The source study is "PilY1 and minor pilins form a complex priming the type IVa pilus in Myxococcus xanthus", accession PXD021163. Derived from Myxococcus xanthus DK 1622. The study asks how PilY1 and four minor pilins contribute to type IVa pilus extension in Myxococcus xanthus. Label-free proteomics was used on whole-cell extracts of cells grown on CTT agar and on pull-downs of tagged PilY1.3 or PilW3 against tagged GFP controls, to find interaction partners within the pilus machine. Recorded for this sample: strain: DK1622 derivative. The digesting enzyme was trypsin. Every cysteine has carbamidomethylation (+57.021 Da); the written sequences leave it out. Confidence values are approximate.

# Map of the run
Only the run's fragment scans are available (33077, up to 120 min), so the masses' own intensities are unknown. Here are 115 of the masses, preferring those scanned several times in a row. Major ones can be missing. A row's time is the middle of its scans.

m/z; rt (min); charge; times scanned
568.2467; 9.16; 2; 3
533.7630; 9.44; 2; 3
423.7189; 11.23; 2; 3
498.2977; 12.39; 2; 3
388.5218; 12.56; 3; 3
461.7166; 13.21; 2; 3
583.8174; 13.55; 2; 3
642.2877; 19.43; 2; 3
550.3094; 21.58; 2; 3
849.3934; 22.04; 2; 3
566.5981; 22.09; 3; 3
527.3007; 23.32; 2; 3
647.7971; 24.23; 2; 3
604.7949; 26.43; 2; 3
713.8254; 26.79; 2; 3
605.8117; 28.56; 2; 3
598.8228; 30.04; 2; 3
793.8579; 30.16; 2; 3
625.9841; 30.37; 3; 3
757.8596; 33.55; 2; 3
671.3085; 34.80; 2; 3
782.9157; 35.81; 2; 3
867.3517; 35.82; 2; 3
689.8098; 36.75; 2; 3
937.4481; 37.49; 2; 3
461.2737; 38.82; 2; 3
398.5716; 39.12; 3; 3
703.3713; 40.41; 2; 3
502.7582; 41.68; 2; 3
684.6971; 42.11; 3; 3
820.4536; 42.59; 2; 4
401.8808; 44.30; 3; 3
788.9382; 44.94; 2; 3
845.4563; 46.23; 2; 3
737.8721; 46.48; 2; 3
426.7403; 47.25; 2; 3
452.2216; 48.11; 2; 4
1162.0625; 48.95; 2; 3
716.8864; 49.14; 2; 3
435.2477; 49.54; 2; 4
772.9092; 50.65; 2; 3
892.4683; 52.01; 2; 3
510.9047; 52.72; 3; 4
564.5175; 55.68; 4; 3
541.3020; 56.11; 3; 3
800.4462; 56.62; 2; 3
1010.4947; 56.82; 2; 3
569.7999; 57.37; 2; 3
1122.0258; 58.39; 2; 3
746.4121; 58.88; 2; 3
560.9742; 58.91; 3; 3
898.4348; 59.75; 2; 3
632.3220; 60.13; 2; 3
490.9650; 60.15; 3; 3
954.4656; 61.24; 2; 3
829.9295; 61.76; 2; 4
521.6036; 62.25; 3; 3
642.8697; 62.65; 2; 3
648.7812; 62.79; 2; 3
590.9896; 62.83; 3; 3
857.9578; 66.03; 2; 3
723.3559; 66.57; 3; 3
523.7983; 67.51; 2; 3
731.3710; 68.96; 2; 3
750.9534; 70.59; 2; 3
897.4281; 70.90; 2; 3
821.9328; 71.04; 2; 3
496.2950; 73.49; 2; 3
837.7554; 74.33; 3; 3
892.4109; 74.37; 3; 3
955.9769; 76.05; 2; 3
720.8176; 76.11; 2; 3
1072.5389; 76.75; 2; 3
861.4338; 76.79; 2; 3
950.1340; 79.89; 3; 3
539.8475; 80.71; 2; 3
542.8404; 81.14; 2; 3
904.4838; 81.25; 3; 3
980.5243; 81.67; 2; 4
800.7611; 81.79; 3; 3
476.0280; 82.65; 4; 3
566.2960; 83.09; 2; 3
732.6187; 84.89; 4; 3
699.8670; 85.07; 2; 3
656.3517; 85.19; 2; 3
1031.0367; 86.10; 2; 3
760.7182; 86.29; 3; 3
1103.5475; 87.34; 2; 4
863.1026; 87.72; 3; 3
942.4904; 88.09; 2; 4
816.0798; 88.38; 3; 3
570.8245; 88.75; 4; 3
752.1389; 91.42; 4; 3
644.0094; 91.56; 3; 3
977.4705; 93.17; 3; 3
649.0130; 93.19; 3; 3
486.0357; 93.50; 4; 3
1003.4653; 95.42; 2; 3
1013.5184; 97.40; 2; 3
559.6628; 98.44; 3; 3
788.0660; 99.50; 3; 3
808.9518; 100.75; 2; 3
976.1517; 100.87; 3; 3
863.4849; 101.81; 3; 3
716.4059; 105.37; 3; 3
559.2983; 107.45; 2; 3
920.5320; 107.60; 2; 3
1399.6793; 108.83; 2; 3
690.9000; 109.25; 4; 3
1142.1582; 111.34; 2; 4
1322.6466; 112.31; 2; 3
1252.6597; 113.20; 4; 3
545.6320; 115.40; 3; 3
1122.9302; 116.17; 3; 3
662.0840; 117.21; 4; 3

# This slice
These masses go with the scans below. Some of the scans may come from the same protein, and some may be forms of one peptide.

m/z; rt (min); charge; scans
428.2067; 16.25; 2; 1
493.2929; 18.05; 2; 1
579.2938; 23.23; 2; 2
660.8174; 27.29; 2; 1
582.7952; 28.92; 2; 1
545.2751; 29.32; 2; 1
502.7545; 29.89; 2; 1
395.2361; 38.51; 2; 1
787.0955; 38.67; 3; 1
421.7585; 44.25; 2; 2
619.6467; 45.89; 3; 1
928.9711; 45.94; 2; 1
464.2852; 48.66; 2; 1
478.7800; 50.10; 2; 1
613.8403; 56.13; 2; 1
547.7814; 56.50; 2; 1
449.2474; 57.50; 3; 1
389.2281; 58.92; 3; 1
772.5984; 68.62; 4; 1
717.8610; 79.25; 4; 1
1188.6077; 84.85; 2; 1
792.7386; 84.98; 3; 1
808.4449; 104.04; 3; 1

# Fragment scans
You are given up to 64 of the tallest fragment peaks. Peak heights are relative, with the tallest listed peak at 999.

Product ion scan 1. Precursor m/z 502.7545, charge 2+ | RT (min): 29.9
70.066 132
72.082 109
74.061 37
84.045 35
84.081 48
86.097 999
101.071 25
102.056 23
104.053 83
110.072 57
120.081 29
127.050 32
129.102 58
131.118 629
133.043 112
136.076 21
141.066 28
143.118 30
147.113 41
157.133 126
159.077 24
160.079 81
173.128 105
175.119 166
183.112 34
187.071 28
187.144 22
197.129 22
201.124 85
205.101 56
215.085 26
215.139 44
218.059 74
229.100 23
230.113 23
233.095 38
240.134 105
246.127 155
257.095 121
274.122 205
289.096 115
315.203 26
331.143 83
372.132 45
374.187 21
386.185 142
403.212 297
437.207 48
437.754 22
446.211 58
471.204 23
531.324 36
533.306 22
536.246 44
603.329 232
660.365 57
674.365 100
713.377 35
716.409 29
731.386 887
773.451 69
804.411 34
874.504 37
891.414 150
ID: LCGATVPMR (0.99)
Matched peaks:
70.066 → P immonium
72.082 → V immonium
74.061 → T immonium
86.097 → L/I immonium
104.053 → M immonium
133.043 → C(cam) immonium
173.128 → internal TV-CO
175.119 → y1
183.112 → internal TV-H2O
197.129 → internal VP
201.124 → internal TV
218.059 → internal CG
229.100 → internal PM
230.113 → internal GAT
246.127 → a2
274.122 → b2
289.096 → internal CGA
331.143 → b3
386.185 → y3-NH3
403.212 → y3
437.207 → y8-H2O²⁺
446.211 → y8²⁺
603.329 → y5
674.365 → y6
713.377 → y7-H2O
731.386 → y7
891.414 → y8

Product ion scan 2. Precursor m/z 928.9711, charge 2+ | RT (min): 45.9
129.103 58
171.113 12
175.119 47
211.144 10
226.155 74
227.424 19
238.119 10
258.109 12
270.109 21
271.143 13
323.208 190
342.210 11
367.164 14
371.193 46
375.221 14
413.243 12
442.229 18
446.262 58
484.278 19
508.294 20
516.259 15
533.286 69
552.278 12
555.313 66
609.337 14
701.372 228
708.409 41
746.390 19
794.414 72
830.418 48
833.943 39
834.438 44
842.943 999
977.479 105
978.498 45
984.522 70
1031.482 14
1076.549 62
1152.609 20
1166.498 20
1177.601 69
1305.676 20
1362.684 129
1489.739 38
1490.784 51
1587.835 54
ID: GDPPKGQTVFEPAPGGFR (0.99)
Matched peaks:
175.119 → y1
226.155 → internal PK
270.109 → b3
323.208 → internal PPK
367.164 → b4
516.259 → y5-NH3
533.286 → y5
552.278 → b6
609.337 → internal PPKGQT
701.372 → y7
794.414 → y15²⁺
830.418 → y8
833.943 → y16-H2O²⁺
834.438 → y16-NH3²⁺
842.943 → y16²⁺
977.479 → y9
1076.549 → y10
1177.601 → y11
1305.676 → y12
1362.684 → y13
1490.784 → y14
1587.835 → y15

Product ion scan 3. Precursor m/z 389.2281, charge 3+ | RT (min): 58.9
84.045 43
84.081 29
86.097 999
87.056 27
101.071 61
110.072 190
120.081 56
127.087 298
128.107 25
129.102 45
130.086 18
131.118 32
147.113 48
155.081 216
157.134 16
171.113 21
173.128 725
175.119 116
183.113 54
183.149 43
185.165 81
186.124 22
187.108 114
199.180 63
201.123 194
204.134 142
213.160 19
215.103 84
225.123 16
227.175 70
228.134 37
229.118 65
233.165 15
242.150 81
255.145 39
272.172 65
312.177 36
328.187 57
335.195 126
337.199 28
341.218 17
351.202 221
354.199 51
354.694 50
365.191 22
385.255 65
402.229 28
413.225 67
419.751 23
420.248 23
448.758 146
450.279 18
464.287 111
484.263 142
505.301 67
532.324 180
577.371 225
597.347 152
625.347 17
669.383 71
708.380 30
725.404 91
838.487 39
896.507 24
ID: LDVLQLATHR (0.99)
Matched peaks:
84.045 → Q-NH3 immonium
86.097 → L/I immonium
101.071 → Q immonium
110.072 → H immonium
175.119 → y1
201.123 → a2
229.118 → b2
312.177 → y2
328.187 → b3
341.218 → internal VLQ
354.199 → y6-H2O²⁺
354.694 → y6-NH3²⁺
413.225 → y3
419.751 → y7²⁺
420.248 → y7²⁺ 13C
484.263 → y4
597.347 → y5
708.380 → y6-NH3
725.404 → y6
838.487 → y7

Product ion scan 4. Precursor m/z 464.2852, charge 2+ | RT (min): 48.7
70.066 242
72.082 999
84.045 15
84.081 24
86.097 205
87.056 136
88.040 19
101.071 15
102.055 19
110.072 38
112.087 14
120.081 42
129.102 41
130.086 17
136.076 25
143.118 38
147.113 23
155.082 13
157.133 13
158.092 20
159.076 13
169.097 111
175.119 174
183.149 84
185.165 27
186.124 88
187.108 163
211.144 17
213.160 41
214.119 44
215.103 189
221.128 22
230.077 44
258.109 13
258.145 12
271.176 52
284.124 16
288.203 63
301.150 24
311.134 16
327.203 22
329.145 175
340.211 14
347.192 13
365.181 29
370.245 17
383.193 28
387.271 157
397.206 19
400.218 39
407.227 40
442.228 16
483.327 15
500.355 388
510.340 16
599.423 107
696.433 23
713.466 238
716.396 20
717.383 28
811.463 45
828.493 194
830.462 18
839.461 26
ID: VDNVLVLR (0.99)
Matched peaks:
72.082 → V immonium
86.097 → L/I immonium
87.056 → N immonium
88.040 → D immonium
112.087 → R-NH3 immonium
158.092 → y1-NH3
175.119 → y1
185.165 → internal VL-CO
186.124 → internal NV-CO
187.108 → a2
213.160 → internal VL
214.119 → internal NV
215.103 → b2
230.077 → internal DN
271.176 → y2-NH3
288.203 → y2
301.150 → a3
311.134 → b3-H2O
327.203 → internal NVL
329.145 → b3
370.245 → y3-NH3
387.271 → y3
442.228 → internal DNVL
483.327 → y4-NH3
500.355 → y4
599.423 → y5
696.433 → y6-NH3
713.466 → y6
811.463 → y7-NH3
828.493 → y7

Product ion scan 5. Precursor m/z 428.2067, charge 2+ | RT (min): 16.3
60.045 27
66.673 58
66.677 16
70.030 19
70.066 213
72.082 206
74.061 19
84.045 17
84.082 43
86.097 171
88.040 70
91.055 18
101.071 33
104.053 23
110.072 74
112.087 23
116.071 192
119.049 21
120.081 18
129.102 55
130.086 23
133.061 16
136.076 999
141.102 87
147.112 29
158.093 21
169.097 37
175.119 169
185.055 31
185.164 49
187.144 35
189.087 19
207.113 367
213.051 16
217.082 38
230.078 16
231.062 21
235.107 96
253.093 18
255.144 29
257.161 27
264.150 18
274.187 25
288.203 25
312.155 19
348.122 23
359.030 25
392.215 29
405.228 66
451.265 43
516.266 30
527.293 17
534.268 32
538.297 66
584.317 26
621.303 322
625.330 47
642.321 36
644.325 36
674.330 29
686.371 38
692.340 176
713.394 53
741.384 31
ID: YASEMVR (0.99)
Matched peaks:
60.045 → S immonium
72.082 → V immonium
84.045 → E-H2O immonium
104.053 → M immonium
112.087 → R-NH3 immonium
136.076 → Y immonium
158.093 → y1-NH3
175.119 → y1
189.087 → internal SE-CO
207.113 → a2
217.082 → internal SE
235.107 → b2
257.161 → y2-NH3
274.187 → y2
348.122 → internal SEM
405.228 → y3
534.268 → y4
621.303 → y5
674.330 → y6-H2O
692.340 → y6

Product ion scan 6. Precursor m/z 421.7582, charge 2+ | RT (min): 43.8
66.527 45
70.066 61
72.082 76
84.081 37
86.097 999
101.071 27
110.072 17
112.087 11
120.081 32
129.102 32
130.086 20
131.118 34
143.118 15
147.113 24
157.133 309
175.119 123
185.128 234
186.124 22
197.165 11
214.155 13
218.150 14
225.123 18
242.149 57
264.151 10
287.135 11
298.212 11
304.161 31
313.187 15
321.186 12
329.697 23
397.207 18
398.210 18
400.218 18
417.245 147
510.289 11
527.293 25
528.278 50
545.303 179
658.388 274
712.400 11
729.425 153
ID: LALQLER (0.99)
Matched peaks:
86.097 → L/I immonium
101.071 → Q immonium
112.087 → R-NH3 immonium
157.133 → a2
175.119 → y1
185.128 → b2
214.155 → internal LQ-CO
242.149 → internal LQ
264.151 → y4-H2O²⁺
287.135 → y2-NH3
298.212 → b3
304.161 → y2
313.187 → internal ALQ
321.186 → y5-NH3²⁺
329.697 → y5²⁺
400.218 → y3-NH3
417.245 → y3
527.293 → y4-H2O
528.278 → y4-NH3
545.303 → y4
658.388 → y5
712.400 → y6-NH3
729.425 → y6

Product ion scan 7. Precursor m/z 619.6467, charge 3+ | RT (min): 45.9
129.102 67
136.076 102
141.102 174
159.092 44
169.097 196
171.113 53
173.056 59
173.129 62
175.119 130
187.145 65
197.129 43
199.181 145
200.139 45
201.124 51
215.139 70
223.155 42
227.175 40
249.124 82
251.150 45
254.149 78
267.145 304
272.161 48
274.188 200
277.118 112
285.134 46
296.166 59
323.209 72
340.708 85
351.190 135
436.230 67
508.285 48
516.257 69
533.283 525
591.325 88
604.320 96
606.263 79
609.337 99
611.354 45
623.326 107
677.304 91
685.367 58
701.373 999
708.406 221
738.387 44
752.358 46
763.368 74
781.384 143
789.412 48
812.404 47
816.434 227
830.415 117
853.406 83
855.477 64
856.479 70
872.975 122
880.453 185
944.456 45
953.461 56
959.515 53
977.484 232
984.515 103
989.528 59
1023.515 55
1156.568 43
Same neutral mass as scan 2, in a different charge state and at about the same time. Shared peaks include that scan's y1, y5, y7, y8 and y9.
ID: GDPPKGQTVFEPAPGGFR (0.99)
Matched peaks:
141.102 → internal PA-CO
169.097 → internal PA
173.056 → b2
173.129 → internal TV-CO
175.119 → y1
201.124 → internal TV
249.124 → internal FE-CO
267.145 → y5²⁺
277.118 → internal FE
323.209 → internal PPK
351.190 → y7²⁺
436.230 → y4
508.285 → internal PPKGQ
516.257 → y5-NH3
533.283 → y5
604.320 → y6
609.337 → internal PPKGQT
611.354 → internal PKGQTV
701.373 → y7
763.368 → b8-H2O
781.384 → b8
812.404 → y8-H2O
830.415 → y8
880.453 → b9
977.484 → y9
1156.568 → b11

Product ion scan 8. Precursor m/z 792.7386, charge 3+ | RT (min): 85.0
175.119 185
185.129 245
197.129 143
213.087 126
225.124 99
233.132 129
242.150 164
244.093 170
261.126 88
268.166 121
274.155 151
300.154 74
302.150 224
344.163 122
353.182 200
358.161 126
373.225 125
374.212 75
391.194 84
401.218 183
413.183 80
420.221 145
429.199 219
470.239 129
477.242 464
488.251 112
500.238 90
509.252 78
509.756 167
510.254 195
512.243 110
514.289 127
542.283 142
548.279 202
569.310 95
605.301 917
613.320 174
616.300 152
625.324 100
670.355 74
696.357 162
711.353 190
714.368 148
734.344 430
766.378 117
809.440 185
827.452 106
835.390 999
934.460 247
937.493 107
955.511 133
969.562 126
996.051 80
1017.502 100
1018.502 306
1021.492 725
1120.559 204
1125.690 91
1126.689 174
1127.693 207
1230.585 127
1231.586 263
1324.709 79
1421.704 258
ID: ALEDLATLQPGFVSVTEGAGGSTR (0.99)
Matched peaks:
175.119 → y1
185.129 → b2
242.150 → internal LQ
300.154 → internal DLA
302.150 → internal PGF
358.161 → internal LED
401.218 → internal PGFV
420.221 → y4
429.199 → b4
477.242 → y5
488.251 → internal PGFVS
514.289 → a5
542.283 → b5
548.279 → y6
605.301 → y7
613.320 → b6
696.357 → b7-H2O
711.353 → y15²⁺
714.368 → b7
734.344 → y8
766.378 → y16-H2O²⁺
809.440 → b8-H2O
827.452 → b8
835.390 → y9
934.460 → y10
937.493 → b9-H2O
955.511 → b9
1021.492 → y11
1120.559 → y12
1421.704 → y15

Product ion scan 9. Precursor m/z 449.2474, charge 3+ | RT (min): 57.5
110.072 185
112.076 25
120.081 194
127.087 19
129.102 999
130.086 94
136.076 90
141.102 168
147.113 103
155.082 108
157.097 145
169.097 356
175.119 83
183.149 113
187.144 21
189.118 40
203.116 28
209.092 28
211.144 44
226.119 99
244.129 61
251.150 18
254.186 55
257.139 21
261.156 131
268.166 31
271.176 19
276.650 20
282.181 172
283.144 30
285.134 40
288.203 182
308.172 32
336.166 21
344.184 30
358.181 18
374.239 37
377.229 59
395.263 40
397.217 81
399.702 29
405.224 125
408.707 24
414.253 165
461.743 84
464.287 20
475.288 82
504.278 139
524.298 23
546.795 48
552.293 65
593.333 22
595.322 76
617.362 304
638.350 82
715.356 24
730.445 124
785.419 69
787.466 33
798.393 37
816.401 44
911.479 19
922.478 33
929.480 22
ID: GVPGIHFYTLNK (0.99)
Matched peaks:
110.072 → H immonium
120.081 → F immonium
127.087 → internal PG-CO
129.102 → a2
130.086 → y1-NH3
136.076 → Y immonium
147.113 → y1
155.082 → internal PG
157.097 → b2
244.129 → y2-NH3
251.150 → internal IH
257.139 → internal HF-CO
261.156 → y2
268.166 → internal PGI
285.134 → internal HF
308.172 → internal GIH
374.239 → y3
397.217 → y10³⁺
405.224 → internal PGIH
461.743 → y7²⁺
475.288 → y4
546.795 → y9²⁺
552.293 → internal PGIHF
595.322 → y10²⁺
638.350 → y5
715.356 → internal PGIHFY
785.419 → y6
922.478 → y7

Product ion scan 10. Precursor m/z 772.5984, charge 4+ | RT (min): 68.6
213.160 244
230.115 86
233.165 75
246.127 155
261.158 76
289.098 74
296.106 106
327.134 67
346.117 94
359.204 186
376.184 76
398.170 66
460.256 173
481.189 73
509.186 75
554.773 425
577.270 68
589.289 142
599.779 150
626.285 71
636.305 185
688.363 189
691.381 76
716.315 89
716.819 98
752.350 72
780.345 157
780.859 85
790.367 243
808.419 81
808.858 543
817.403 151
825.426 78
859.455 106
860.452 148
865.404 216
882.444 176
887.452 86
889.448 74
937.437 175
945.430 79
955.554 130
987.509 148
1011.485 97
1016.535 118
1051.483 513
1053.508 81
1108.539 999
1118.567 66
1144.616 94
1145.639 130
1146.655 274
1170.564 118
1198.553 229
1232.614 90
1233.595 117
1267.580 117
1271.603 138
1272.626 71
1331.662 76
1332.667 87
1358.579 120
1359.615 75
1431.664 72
ID: FIREEDFNFCLGGACYPEGHVETPSR (0.99)
Matched peaks:
233.165 → a2
261.158 → b2
289.098 → internal GAC
346.117 → internal GGAC
359.204 → y3
460.256 → y4
554.773 → y10²⁺
577.270 → y16³⁺
589.289 → y5
599.779 → b9²⁺
636.305 → y11²⁺
688.363 → y6
716.315 → y12²⁺
716.819 → y12²⁺ 13C
780.345 → y14²⁺
790.367 → b6
808.858 → y15²⁺
825.426 → y7
865.404 → y16²⁺
882.444 → y8
937.437 → b7
1011.485 → y9
1051.483 → b8
1108.539 → y10
1170.564 → a9
1198.553 → b9
1271.603 → y11
1358.579 → b10

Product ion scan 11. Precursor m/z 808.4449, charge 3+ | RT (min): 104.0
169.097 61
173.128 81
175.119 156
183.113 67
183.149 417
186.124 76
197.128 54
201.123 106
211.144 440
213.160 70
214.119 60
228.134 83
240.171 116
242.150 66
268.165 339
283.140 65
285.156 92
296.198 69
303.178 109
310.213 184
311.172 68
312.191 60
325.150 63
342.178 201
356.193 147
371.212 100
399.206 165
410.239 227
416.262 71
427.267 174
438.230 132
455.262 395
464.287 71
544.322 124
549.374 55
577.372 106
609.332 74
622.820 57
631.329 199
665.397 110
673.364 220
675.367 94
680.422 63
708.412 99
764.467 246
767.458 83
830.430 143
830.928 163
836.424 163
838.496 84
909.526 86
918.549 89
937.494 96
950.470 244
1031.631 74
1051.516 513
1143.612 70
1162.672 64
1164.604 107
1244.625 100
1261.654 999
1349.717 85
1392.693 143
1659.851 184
ID: AGINVPIVPGIMPITNYEQIQR (0.99)
Matched peaks:
175.119 → y1
183.149 → internal PI-CO
186.124 → internal NV-CO
197.128 → internal VP
211.144 → internal PI
213.160 → internal IV
214.119 → internal NV
228.134 → internal IN
242.150 → b3
268.165 → internal PGI
285.156 → internal GIN
303.178 → y2
310.213 → internal VPI
311.172 → internal NVP
312.191 → internal PIT
356.193 → b4
399.206 → internal PGIM
416.262 → y3
427.267 → a5
455.262 → b5
464.287 → internal PIVPG
544.322 → y4
577.372 → internal PIVPGI
622.820 → y10-NH3²⁺
631.329 → y10²⁺
665.397 → b7
673.364 → y5
764.467 → b8
830.430 → y14²⁺
830.928 → y14²⁺ 13C
836.424 → y6
918.549 → b10
950.470 → y7
1031.631 → b11
1051.516 → y8
1162.672 → b12
1164.604 → y9
1244.625 → y10-NH3
1261.654 → y10
1392.693 → y11
1659.851 → y14

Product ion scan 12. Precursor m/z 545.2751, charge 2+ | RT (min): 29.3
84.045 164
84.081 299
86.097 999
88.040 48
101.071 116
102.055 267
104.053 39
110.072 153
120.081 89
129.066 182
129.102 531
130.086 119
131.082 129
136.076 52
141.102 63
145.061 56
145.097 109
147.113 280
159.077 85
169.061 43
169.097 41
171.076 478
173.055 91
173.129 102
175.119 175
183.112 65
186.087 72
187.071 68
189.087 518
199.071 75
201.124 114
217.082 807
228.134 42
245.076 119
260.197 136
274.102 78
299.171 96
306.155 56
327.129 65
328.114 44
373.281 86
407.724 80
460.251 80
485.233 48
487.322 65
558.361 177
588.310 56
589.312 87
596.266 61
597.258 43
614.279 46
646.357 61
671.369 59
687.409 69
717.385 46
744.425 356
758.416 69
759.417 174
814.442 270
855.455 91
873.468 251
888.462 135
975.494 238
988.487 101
ID: TDEGEANLLK (0.99)
Matched peaks:
84.045 → E-H2O immonium
84.081 → K-NH3 immonium
86.097 → L/I immonium
88.040 → D immonium
102.055 → E immonium
129.102 → y1-H2O
130.086 → y1-NH3
147.113 → y1
159.077 → internal EG-CO
169.061 → internal EG-H2O
186.087 → internal AN
187.071 → internal EG
189.087 → a2
199.071 → b2-H2O
217.082 → b2
228.134 → internal NL
245.076 → internal DE
260.197 → y2
299.171 → internal ANL
328.114 → b3-H2O
373.281 → y3
487.322 → y4
558.361 → y5
687.409 → y6
744.425 → y7
855.455 → y8-H2O
873.468 → y8
988.487 → y9

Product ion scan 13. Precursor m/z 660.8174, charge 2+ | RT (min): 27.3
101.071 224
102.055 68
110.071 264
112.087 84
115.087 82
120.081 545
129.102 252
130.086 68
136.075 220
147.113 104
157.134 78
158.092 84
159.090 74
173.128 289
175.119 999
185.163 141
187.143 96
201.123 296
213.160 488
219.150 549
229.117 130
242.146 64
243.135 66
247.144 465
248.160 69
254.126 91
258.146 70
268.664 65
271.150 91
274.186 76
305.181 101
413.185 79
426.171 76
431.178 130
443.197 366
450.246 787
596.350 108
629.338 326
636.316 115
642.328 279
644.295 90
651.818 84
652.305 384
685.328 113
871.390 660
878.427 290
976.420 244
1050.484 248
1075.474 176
ID: NRGDIEADFQR (0.99)
Matched peaks:
101.071 → Q immonium
102.055 → E immonium
112.087 → R-NH3 immonium
120.081 → F immonium
158.092 → y1-NH3
175.119 → y1
201.123 → internal DI-CO
229.117 → internal DI
243.135 → internal IE
254.126 → b2-NH3
271.150 → b2
426.171 → b4-NH3
443.197 → b4
450.246 → y3
636.316 → y5
651.818 → precursor-H2O²⁺
652.305 → precursor-NH3²⁺
685.328 → b6
871.390 → b8
878.427 → y7
976.420 → y8-NH3
1050.484 → y9

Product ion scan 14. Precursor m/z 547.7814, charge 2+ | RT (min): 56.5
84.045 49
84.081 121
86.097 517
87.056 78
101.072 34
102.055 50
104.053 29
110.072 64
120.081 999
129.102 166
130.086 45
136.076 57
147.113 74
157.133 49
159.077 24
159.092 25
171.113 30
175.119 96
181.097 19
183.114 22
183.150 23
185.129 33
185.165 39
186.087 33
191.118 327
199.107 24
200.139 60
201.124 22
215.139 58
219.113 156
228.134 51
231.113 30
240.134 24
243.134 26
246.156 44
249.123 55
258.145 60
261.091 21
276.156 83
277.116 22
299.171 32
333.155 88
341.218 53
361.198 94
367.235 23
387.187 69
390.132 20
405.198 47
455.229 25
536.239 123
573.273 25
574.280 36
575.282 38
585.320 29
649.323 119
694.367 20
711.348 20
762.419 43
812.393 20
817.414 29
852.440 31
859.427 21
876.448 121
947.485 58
ID: FANLLMEEK (0.99)
Matched peaks:
84.045 → E-H2O immonium
84.081 → K-NH3 immonium
86.097 → L/I immonium
87.056 → N immonium
102.055 → E immonium
104.053 → M immonium
120.081 → F immonium
129.102 → y1-H2O
130.086 → y1-NH3
147.113 → y1
186.087 → internal AN
191.118 → a2
200.139 → internal NL-CO
219.113 → b2
228.134 → internal NL
258.145 → y2-H2O
261.091 → internal ME
276.156 → y2
299.171 → internal ANL
333.155 → b3
341.218 → internal NLL
387.187 → y3-H2O
390.132 → internal MEE
405.198 → y3
536.239 → y4
649.323 → y5
859.427 → y7-NH3
876.448 → y7
947.485 → y8

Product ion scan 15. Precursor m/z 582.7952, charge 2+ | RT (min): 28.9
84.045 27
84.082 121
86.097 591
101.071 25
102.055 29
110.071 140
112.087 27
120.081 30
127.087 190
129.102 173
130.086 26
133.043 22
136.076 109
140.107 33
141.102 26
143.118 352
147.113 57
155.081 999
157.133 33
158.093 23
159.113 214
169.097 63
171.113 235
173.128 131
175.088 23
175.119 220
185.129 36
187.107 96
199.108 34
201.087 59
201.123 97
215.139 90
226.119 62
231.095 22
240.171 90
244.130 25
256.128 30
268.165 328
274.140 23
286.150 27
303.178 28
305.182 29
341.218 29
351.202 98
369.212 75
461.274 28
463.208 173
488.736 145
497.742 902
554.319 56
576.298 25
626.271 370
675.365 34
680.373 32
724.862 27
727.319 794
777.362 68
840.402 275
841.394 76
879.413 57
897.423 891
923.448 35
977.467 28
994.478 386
ID: VAPGLTYCQR (0.99)
Matched peaks:
84.045 → Q-NH3 immonium
86.097 → L/I immonium
101.071 → Q immonium
112.087 → R-NH3 immonium
127.087 → internal PG-CO
133.043 → C(cam) immonium
136.076 → Y immonium
141.102 → internal AP-CO
143.118 → a2
155.081 → internal PG
158.093 → y1-NH3
169.097 → internal AP
171.113 → b2
175.119 → y1
215.139 → internal LT
226.119 → internal APG
240.171 → a3
268.165 → b3
286.150 → y2-NH3
303.178 → y2
369.212 → internal PGLT
463.208 → y3
488.736 → y8-H2O²⁺
497.742 → y8²⁺
626.271 → y4
727.319 → y5
840.402 → y6
879.413 → y7-H2O
897.423 → y7
994.478 → y8
Probably co-isolated: VTVDKDNTTVVDGVGTK, 3+, precursor 583.31. Ions: y1 147.113, b2 201.123, y3 305.182, y5 461.274, y6 576.298, y7 675.365

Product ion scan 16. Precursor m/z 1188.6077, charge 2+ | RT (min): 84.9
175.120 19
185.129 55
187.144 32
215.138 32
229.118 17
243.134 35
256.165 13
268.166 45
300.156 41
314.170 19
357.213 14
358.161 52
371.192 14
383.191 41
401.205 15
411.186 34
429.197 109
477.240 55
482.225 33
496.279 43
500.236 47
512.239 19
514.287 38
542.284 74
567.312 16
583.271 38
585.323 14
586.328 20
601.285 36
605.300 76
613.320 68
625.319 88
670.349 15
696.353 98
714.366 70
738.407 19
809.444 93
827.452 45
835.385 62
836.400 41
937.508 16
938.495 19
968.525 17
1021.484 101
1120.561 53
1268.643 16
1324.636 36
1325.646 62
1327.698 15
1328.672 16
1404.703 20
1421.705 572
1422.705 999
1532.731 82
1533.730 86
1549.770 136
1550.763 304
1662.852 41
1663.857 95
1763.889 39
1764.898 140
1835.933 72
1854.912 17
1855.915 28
Same neutral mass as scan 8, at another charge and at about the same time. The peaks in common include scan 8's b8, y1, y5, y7, y9, y11, y12 and y15.
ID: ALEDLATLQPGFVSVTEGAGGSTR (0.99)
Matched peaks:
175.120 → y1
185.129 → b2
187.144 → internal TL-CO
215.138 → internal TL
229.118 → internal DL
243.134 → internal LE
300.156 → internal DLA
314.170 → b3
358.161 → internal LED
401.205 → a4
411.186 → b4-H2O
429.197 → b4
477.240 → y5
514.287 → a5
542.284 → b5
585.323 → a6
605.300 → y7
613.320 → b6
625.319 → y13-H2O²⁺
696.353 → b7-H2O
714.366 → b7
809.444 → b8-H2O
827.452 → b8
835.385 → y9
937.508 → b9-H2O
938.495 → b9-NH3
1021.484 → y11
1120.561 → y12
1324.636 → y14
1421.705 → y15
1532.731 → y16-NH3
1533.730 → y16-NH3 13C
1549.770 → y16
1662.852 → y17
1763.889 → y18

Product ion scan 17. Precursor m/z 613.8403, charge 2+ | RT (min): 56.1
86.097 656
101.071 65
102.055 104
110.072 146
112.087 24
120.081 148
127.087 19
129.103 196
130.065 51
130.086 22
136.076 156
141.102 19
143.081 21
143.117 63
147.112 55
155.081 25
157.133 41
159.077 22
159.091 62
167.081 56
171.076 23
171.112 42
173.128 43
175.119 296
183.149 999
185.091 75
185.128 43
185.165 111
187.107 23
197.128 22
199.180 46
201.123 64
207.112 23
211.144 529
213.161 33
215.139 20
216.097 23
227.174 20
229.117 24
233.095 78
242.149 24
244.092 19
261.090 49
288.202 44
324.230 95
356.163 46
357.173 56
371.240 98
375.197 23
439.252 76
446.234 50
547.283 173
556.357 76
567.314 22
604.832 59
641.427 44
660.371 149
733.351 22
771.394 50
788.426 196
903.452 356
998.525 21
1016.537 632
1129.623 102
ID: PILDQLTAAER (0.99)
Matched peaks:
86.097 → L/I immonium
101.071 → Q immonium
102.055 → E immonium
112.087 → R-NH3 immonium
143.081 → internal AA
175.119 → y1
183.149 → a2
197.128 → internal LT-H2O
199.180 → internal IL-CO
201.123 → internal LD-CO
211.144 → b2
215.139 → internal LT
216.097 → internal DQ-CO
227.174 → internal IL
229.117 → internal LD
242.149 → internal QL
244.092 → internal DQ
324.230 → b3
375.197 → y3
439.252 → b4
446.234 → y4
547.283 → y5
567.314 → b5
604.832 → precursor-H2O²⁺
660.371 → y6
771.394 → y7-NH3
788.426 → y7
903.452 → y8
998.525 → y9-H2O
1016.537 → y9
1129.623 → y10

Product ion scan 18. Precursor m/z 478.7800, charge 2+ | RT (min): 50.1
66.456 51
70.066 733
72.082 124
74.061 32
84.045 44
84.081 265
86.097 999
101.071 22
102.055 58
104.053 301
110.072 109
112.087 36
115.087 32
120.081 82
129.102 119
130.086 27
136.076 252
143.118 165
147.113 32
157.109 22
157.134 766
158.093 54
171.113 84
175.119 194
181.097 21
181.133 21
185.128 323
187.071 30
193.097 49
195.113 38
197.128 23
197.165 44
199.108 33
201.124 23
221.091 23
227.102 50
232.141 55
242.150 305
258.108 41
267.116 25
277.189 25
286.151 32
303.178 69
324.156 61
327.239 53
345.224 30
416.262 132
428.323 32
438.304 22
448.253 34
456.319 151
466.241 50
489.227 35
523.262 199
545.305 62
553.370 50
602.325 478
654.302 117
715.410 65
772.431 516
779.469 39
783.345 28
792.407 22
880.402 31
ID: ALGLGEALGR (0.99)
Matched peaks:
84.045 → E-H2O immonium
86.097 → L/I immonium
102.055 → E immonium
112.087 → R-NH3 immonium
143.118 → internal LG-CO
157.109 → y1-H2O
157.134 → a2
158.093 → y1-NH3
171.113 → internal LG
175.119 → y1
185.128 → b2
187.071 → internal GE
232.141 → y2
242.150 → b3
258.108 → internal GEA
345.224 → y3
416.262 → y4
545.305 → y5
602.325 → y6
715.410 → y7
772.431 → y8
Probably co-isolated: KLTIPPEMGYGAR, 3+, precursor 478.26. Ions: y3 303.178, b4 456.319, y4 466.241, y5 523.262, b5 553.370, y6 654.302, b7 779.469, y7 783.345, y8 880.402

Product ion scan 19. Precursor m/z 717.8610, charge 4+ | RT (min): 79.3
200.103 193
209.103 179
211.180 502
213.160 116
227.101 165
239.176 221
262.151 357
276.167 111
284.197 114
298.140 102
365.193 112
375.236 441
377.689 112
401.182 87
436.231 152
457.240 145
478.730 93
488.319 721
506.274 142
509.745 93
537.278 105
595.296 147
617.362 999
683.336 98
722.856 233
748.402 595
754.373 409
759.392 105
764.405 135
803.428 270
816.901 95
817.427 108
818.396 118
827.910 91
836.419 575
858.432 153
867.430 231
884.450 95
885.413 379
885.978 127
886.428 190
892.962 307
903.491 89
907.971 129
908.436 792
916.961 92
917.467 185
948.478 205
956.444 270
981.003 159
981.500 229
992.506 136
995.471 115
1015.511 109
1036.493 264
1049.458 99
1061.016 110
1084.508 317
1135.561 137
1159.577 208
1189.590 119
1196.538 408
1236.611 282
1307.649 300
ID: VKDNPEAMAQLGVAHATVQCMELLSR (0.99)
Matched peaks:
200.103 → internal AQ
209.103 → internal AH
227.101 → internal PE
262.151 → y2
298.140 → internal PEA
365.193 → internal GVAH
375.236 → y3
377.689 → b7²⁺
457.240 → b4
478.730 → b9²⁺
488.319 → y4
509.745 → y8-H2O²⁺
617.362 → y5
683.336 → b6
722.856 → y12²⁺
748.402 → y6
754.373 → b7
827.910 → y15-NH3²⁺
836.419 → y15²⁺
858.432 → b17-H2O²⁺
867.430 → b17²⁺
884.450 → y16-NH3²⁺
885.413 → b8
892.962 → y16²⁺
907.971 → b18-H2O²⁺
908.436 → y7
916.961 → b18²⁺
917.467 → b18²⁺ 13C
948.478 → y17-NH3²⁺
956.444 → b9
981.003 → b19²⁺
981.500 → b19²⁺ 13C
992.506 → y18²⁺
1036.493 → y8
1061.016 → b20²⁺
1084.508 → b10
1135.561 → y9
1236.611 → y10
1307.649 → y11

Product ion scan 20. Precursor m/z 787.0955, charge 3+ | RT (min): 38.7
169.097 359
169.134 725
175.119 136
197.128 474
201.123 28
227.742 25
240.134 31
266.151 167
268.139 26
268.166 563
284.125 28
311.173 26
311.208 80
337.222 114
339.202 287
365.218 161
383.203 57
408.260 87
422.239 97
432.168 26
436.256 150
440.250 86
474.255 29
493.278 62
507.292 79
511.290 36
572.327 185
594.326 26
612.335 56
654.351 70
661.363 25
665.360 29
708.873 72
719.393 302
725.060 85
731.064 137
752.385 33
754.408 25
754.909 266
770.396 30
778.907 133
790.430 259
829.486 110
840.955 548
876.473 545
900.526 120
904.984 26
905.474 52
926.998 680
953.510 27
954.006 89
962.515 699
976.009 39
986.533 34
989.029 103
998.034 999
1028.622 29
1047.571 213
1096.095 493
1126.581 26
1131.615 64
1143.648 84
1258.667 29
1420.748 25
ID: PAPVAATATAAPTPRPTTSVTPGAR (0.90)
Matched peaks:
169.097 → b2
169.134 → internal PV-CO
175.119 → y1
197.128 → internal PV
201.123 → internal VT
240.134 → internal AAP
266.151 → b3
268.166 → internal APV
337.222 → a4
339.202 → internal APVA
365.218 → b4
383.203 → y4-NH3
408.260 → a5
436.256 → b5
440.250 → internal PVAAT
507.292 → b6
511.290 → internal PVAATA
661.363 → b8-H2O
719.393 → y14²⁺
731.064 → y23³⁺
754.909 → y15²⁺
790.430 → y16²⁺
840.955 → y17²⁺
876.473 → y18²⁺
926.998 → y19²⁺
953.510 → y20-H2O²⁺
954.006 → y20-NH3²⁺
962.515 → y20²⁺
986.533 → y10
989.029 → y21-H2O²⁺
998.034 → y21²⁺
1047.571 → y22²⁺
1096.095 → y23²⁺
1131.615 → y24²⁺
1420.748 → y14-NH3

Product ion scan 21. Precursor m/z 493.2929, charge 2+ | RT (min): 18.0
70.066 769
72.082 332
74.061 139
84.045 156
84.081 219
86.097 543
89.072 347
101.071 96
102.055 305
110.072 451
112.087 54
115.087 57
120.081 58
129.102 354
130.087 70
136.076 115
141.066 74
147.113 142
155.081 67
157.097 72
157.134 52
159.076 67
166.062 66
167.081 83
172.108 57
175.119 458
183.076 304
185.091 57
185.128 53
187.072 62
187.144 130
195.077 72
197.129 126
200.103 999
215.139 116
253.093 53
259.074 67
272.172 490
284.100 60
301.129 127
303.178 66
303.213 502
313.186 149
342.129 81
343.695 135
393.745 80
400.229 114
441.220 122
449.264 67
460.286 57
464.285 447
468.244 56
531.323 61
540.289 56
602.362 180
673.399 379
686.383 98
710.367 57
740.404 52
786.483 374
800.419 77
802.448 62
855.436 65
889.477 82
ID: AQIAALDKR (0.99)
Matched peaks:
84.045 → Q-NH3 immonium
84.081 → K-NH3 immonium
86.097 → L/I immonium
101.071 → Q immonium
112.087 → R-NH3 immonium
172.108 → a2
175.119 → y1
183.076 → b2-NH3
200.103 → b2
303.213 → y2
313.186 → b3
393.745 → y7²⁺
400.229 → y3-H2O
449.264 → y8-NH3²⁺
531.323 → y4
602.362 → y5
673.399 → y6
786.483 → y7
Probably co-isolated: YHTLGTEPSKDTVVHER, 4+, precursor 493.00. Ions: b2 301.129, y3 441.220, y4 540.289, y6 740.404, y7 855.436

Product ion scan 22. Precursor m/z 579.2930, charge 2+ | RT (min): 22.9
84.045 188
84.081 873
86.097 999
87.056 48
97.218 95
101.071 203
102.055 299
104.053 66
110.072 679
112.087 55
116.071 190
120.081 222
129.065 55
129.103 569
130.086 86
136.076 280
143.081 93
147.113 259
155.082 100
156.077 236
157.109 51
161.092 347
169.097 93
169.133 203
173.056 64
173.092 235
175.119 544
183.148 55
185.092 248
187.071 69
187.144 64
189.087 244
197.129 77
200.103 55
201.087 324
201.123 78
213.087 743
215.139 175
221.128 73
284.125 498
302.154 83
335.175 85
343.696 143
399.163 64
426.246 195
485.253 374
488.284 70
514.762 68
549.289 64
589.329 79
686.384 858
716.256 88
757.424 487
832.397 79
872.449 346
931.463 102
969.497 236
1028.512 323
ID: TSPDAPTAIER (0.99)
Matched peaks:
84.045 → E-H2O immonium
86.097 → L/I immonium
102.055 → E immonium
112.087 → R-NH3 immonium
157.109 → y1-H2O
161.092 → a2
175.119 → y1
189.087 → b2
284.125 → internal PDA
343.696 → y6²⁺
485.253 → y9²⁺
488.284 → y4
589.329 → y5
686.384 → y6
757.424 → y7
872.449 → y8
969.497 → y9

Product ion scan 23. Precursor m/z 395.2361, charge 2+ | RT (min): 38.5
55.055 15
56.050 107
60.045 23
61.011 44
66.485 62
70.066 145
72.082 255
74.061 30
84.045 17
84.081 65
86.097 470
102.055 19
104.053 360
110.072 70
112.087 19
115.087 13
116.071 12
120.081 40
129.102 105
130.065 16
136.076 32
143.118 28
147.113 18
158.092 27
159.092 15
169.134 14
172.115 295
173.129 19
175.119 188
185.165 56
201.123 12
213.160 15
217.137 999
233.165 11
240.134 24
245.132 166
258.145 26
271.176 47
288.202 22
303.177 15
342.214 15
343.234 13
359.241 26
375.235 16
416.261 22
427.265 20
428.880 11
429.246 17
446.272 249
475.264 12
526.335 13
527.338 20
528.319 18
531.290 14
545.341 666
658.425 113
ID: MIVSALR (0.99)
Matched peaks:
60.045 → S immonium
72.082 → V immonium
86.097 → L/I immonium
104.053 → M immonium
112.087 → R-NH3 immonium
158.092 → y1-NH3
175.119 → y1
185.165 → internal IV-CO
213.160 → internal IV
217.137 → a2
240.134 → internal VSA-H2O
245.132 → b2
258.145 → internal VSA
271.176 → y2-NH3
288.202 → y2
342.214 → y3-NH3
359.241 → y3
429.246 → y4-NH3
446.272 → y4
528.319 → y5-NH3
545.341 → y5
658.425 → y6

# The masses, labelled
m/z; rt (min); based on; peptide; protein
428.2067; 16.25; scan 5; YASEMVR; metF
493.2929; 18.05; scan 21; AQIAALDKR; Uncharacterized protein (Q1D6L2)
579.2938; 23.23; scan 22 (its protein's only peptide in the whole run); TSPDAPTAIER; lpxK (rests on one peptide)
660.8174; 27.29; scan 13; NRGDIEADFQR; taC
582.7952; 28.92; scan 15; VAPGLTYCQR; taC
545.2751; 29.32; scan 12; TDEGEANLLK; metF
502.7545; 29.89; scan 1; LCGATVPMR; metF
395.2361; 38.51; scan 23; MIVSALR; metF
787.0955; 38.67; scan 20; PAPVAATATAAPTPRPTTSVTPGAR; -
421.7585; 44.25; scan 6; LALQLER; metF
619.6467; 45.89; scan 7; GDPPKGQTVFEPAPGGFR; metF
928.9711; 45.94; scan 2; GDPPKGQTVFEPAPGGFR; metF
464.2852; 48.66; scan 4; VDNVLVLR; metF
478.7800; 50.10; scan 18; ALGLGEALGR; taC
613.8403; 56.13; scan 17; PILDQLTAAER; taC
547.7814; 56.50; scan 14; FANLLMEEK; taC
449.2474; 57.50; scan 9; GVPGIHFYTLNK; metF
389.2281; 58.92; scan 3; LDVLQLATHR; taC
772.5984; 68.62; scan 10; FIREEDFNFCLGGACYPEGHVETPSR; metF
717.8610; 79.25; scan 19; VKDNPEAMAQLGVAHATVQCMELLSR; metF
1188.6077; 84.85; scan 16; ALEDLATLQPGFVSVTEGAGGSTR; metF
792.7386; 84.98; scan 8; ALEDLATLQPGFVSVTEGAGGSTR; metF
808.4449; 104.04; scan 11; AGINVPIVPGIMPITNYEQIQR; metF

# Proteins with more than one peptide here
- Scans 1, 2, 4, 5, 6, 7, 8, 9, 10, 11, 12, 16, 19 and 23: 12 peptides of Methylenetetrahydrofolate reductase (metF, Q1D7X5). These scans cover residues 23-56, 100-158, 197-218, 222-275 and 281-287 of its 290 residues.
- Scans 3, 13, 14, 15, 17 and 18: 6 peptides of Polyketide TA biosynthesis protein TaC (taC, Q1D5E5). These scans cover residues 18-27, 34-42, 61-71, 272-282, 284-293 and 349-358 of its 420 residues.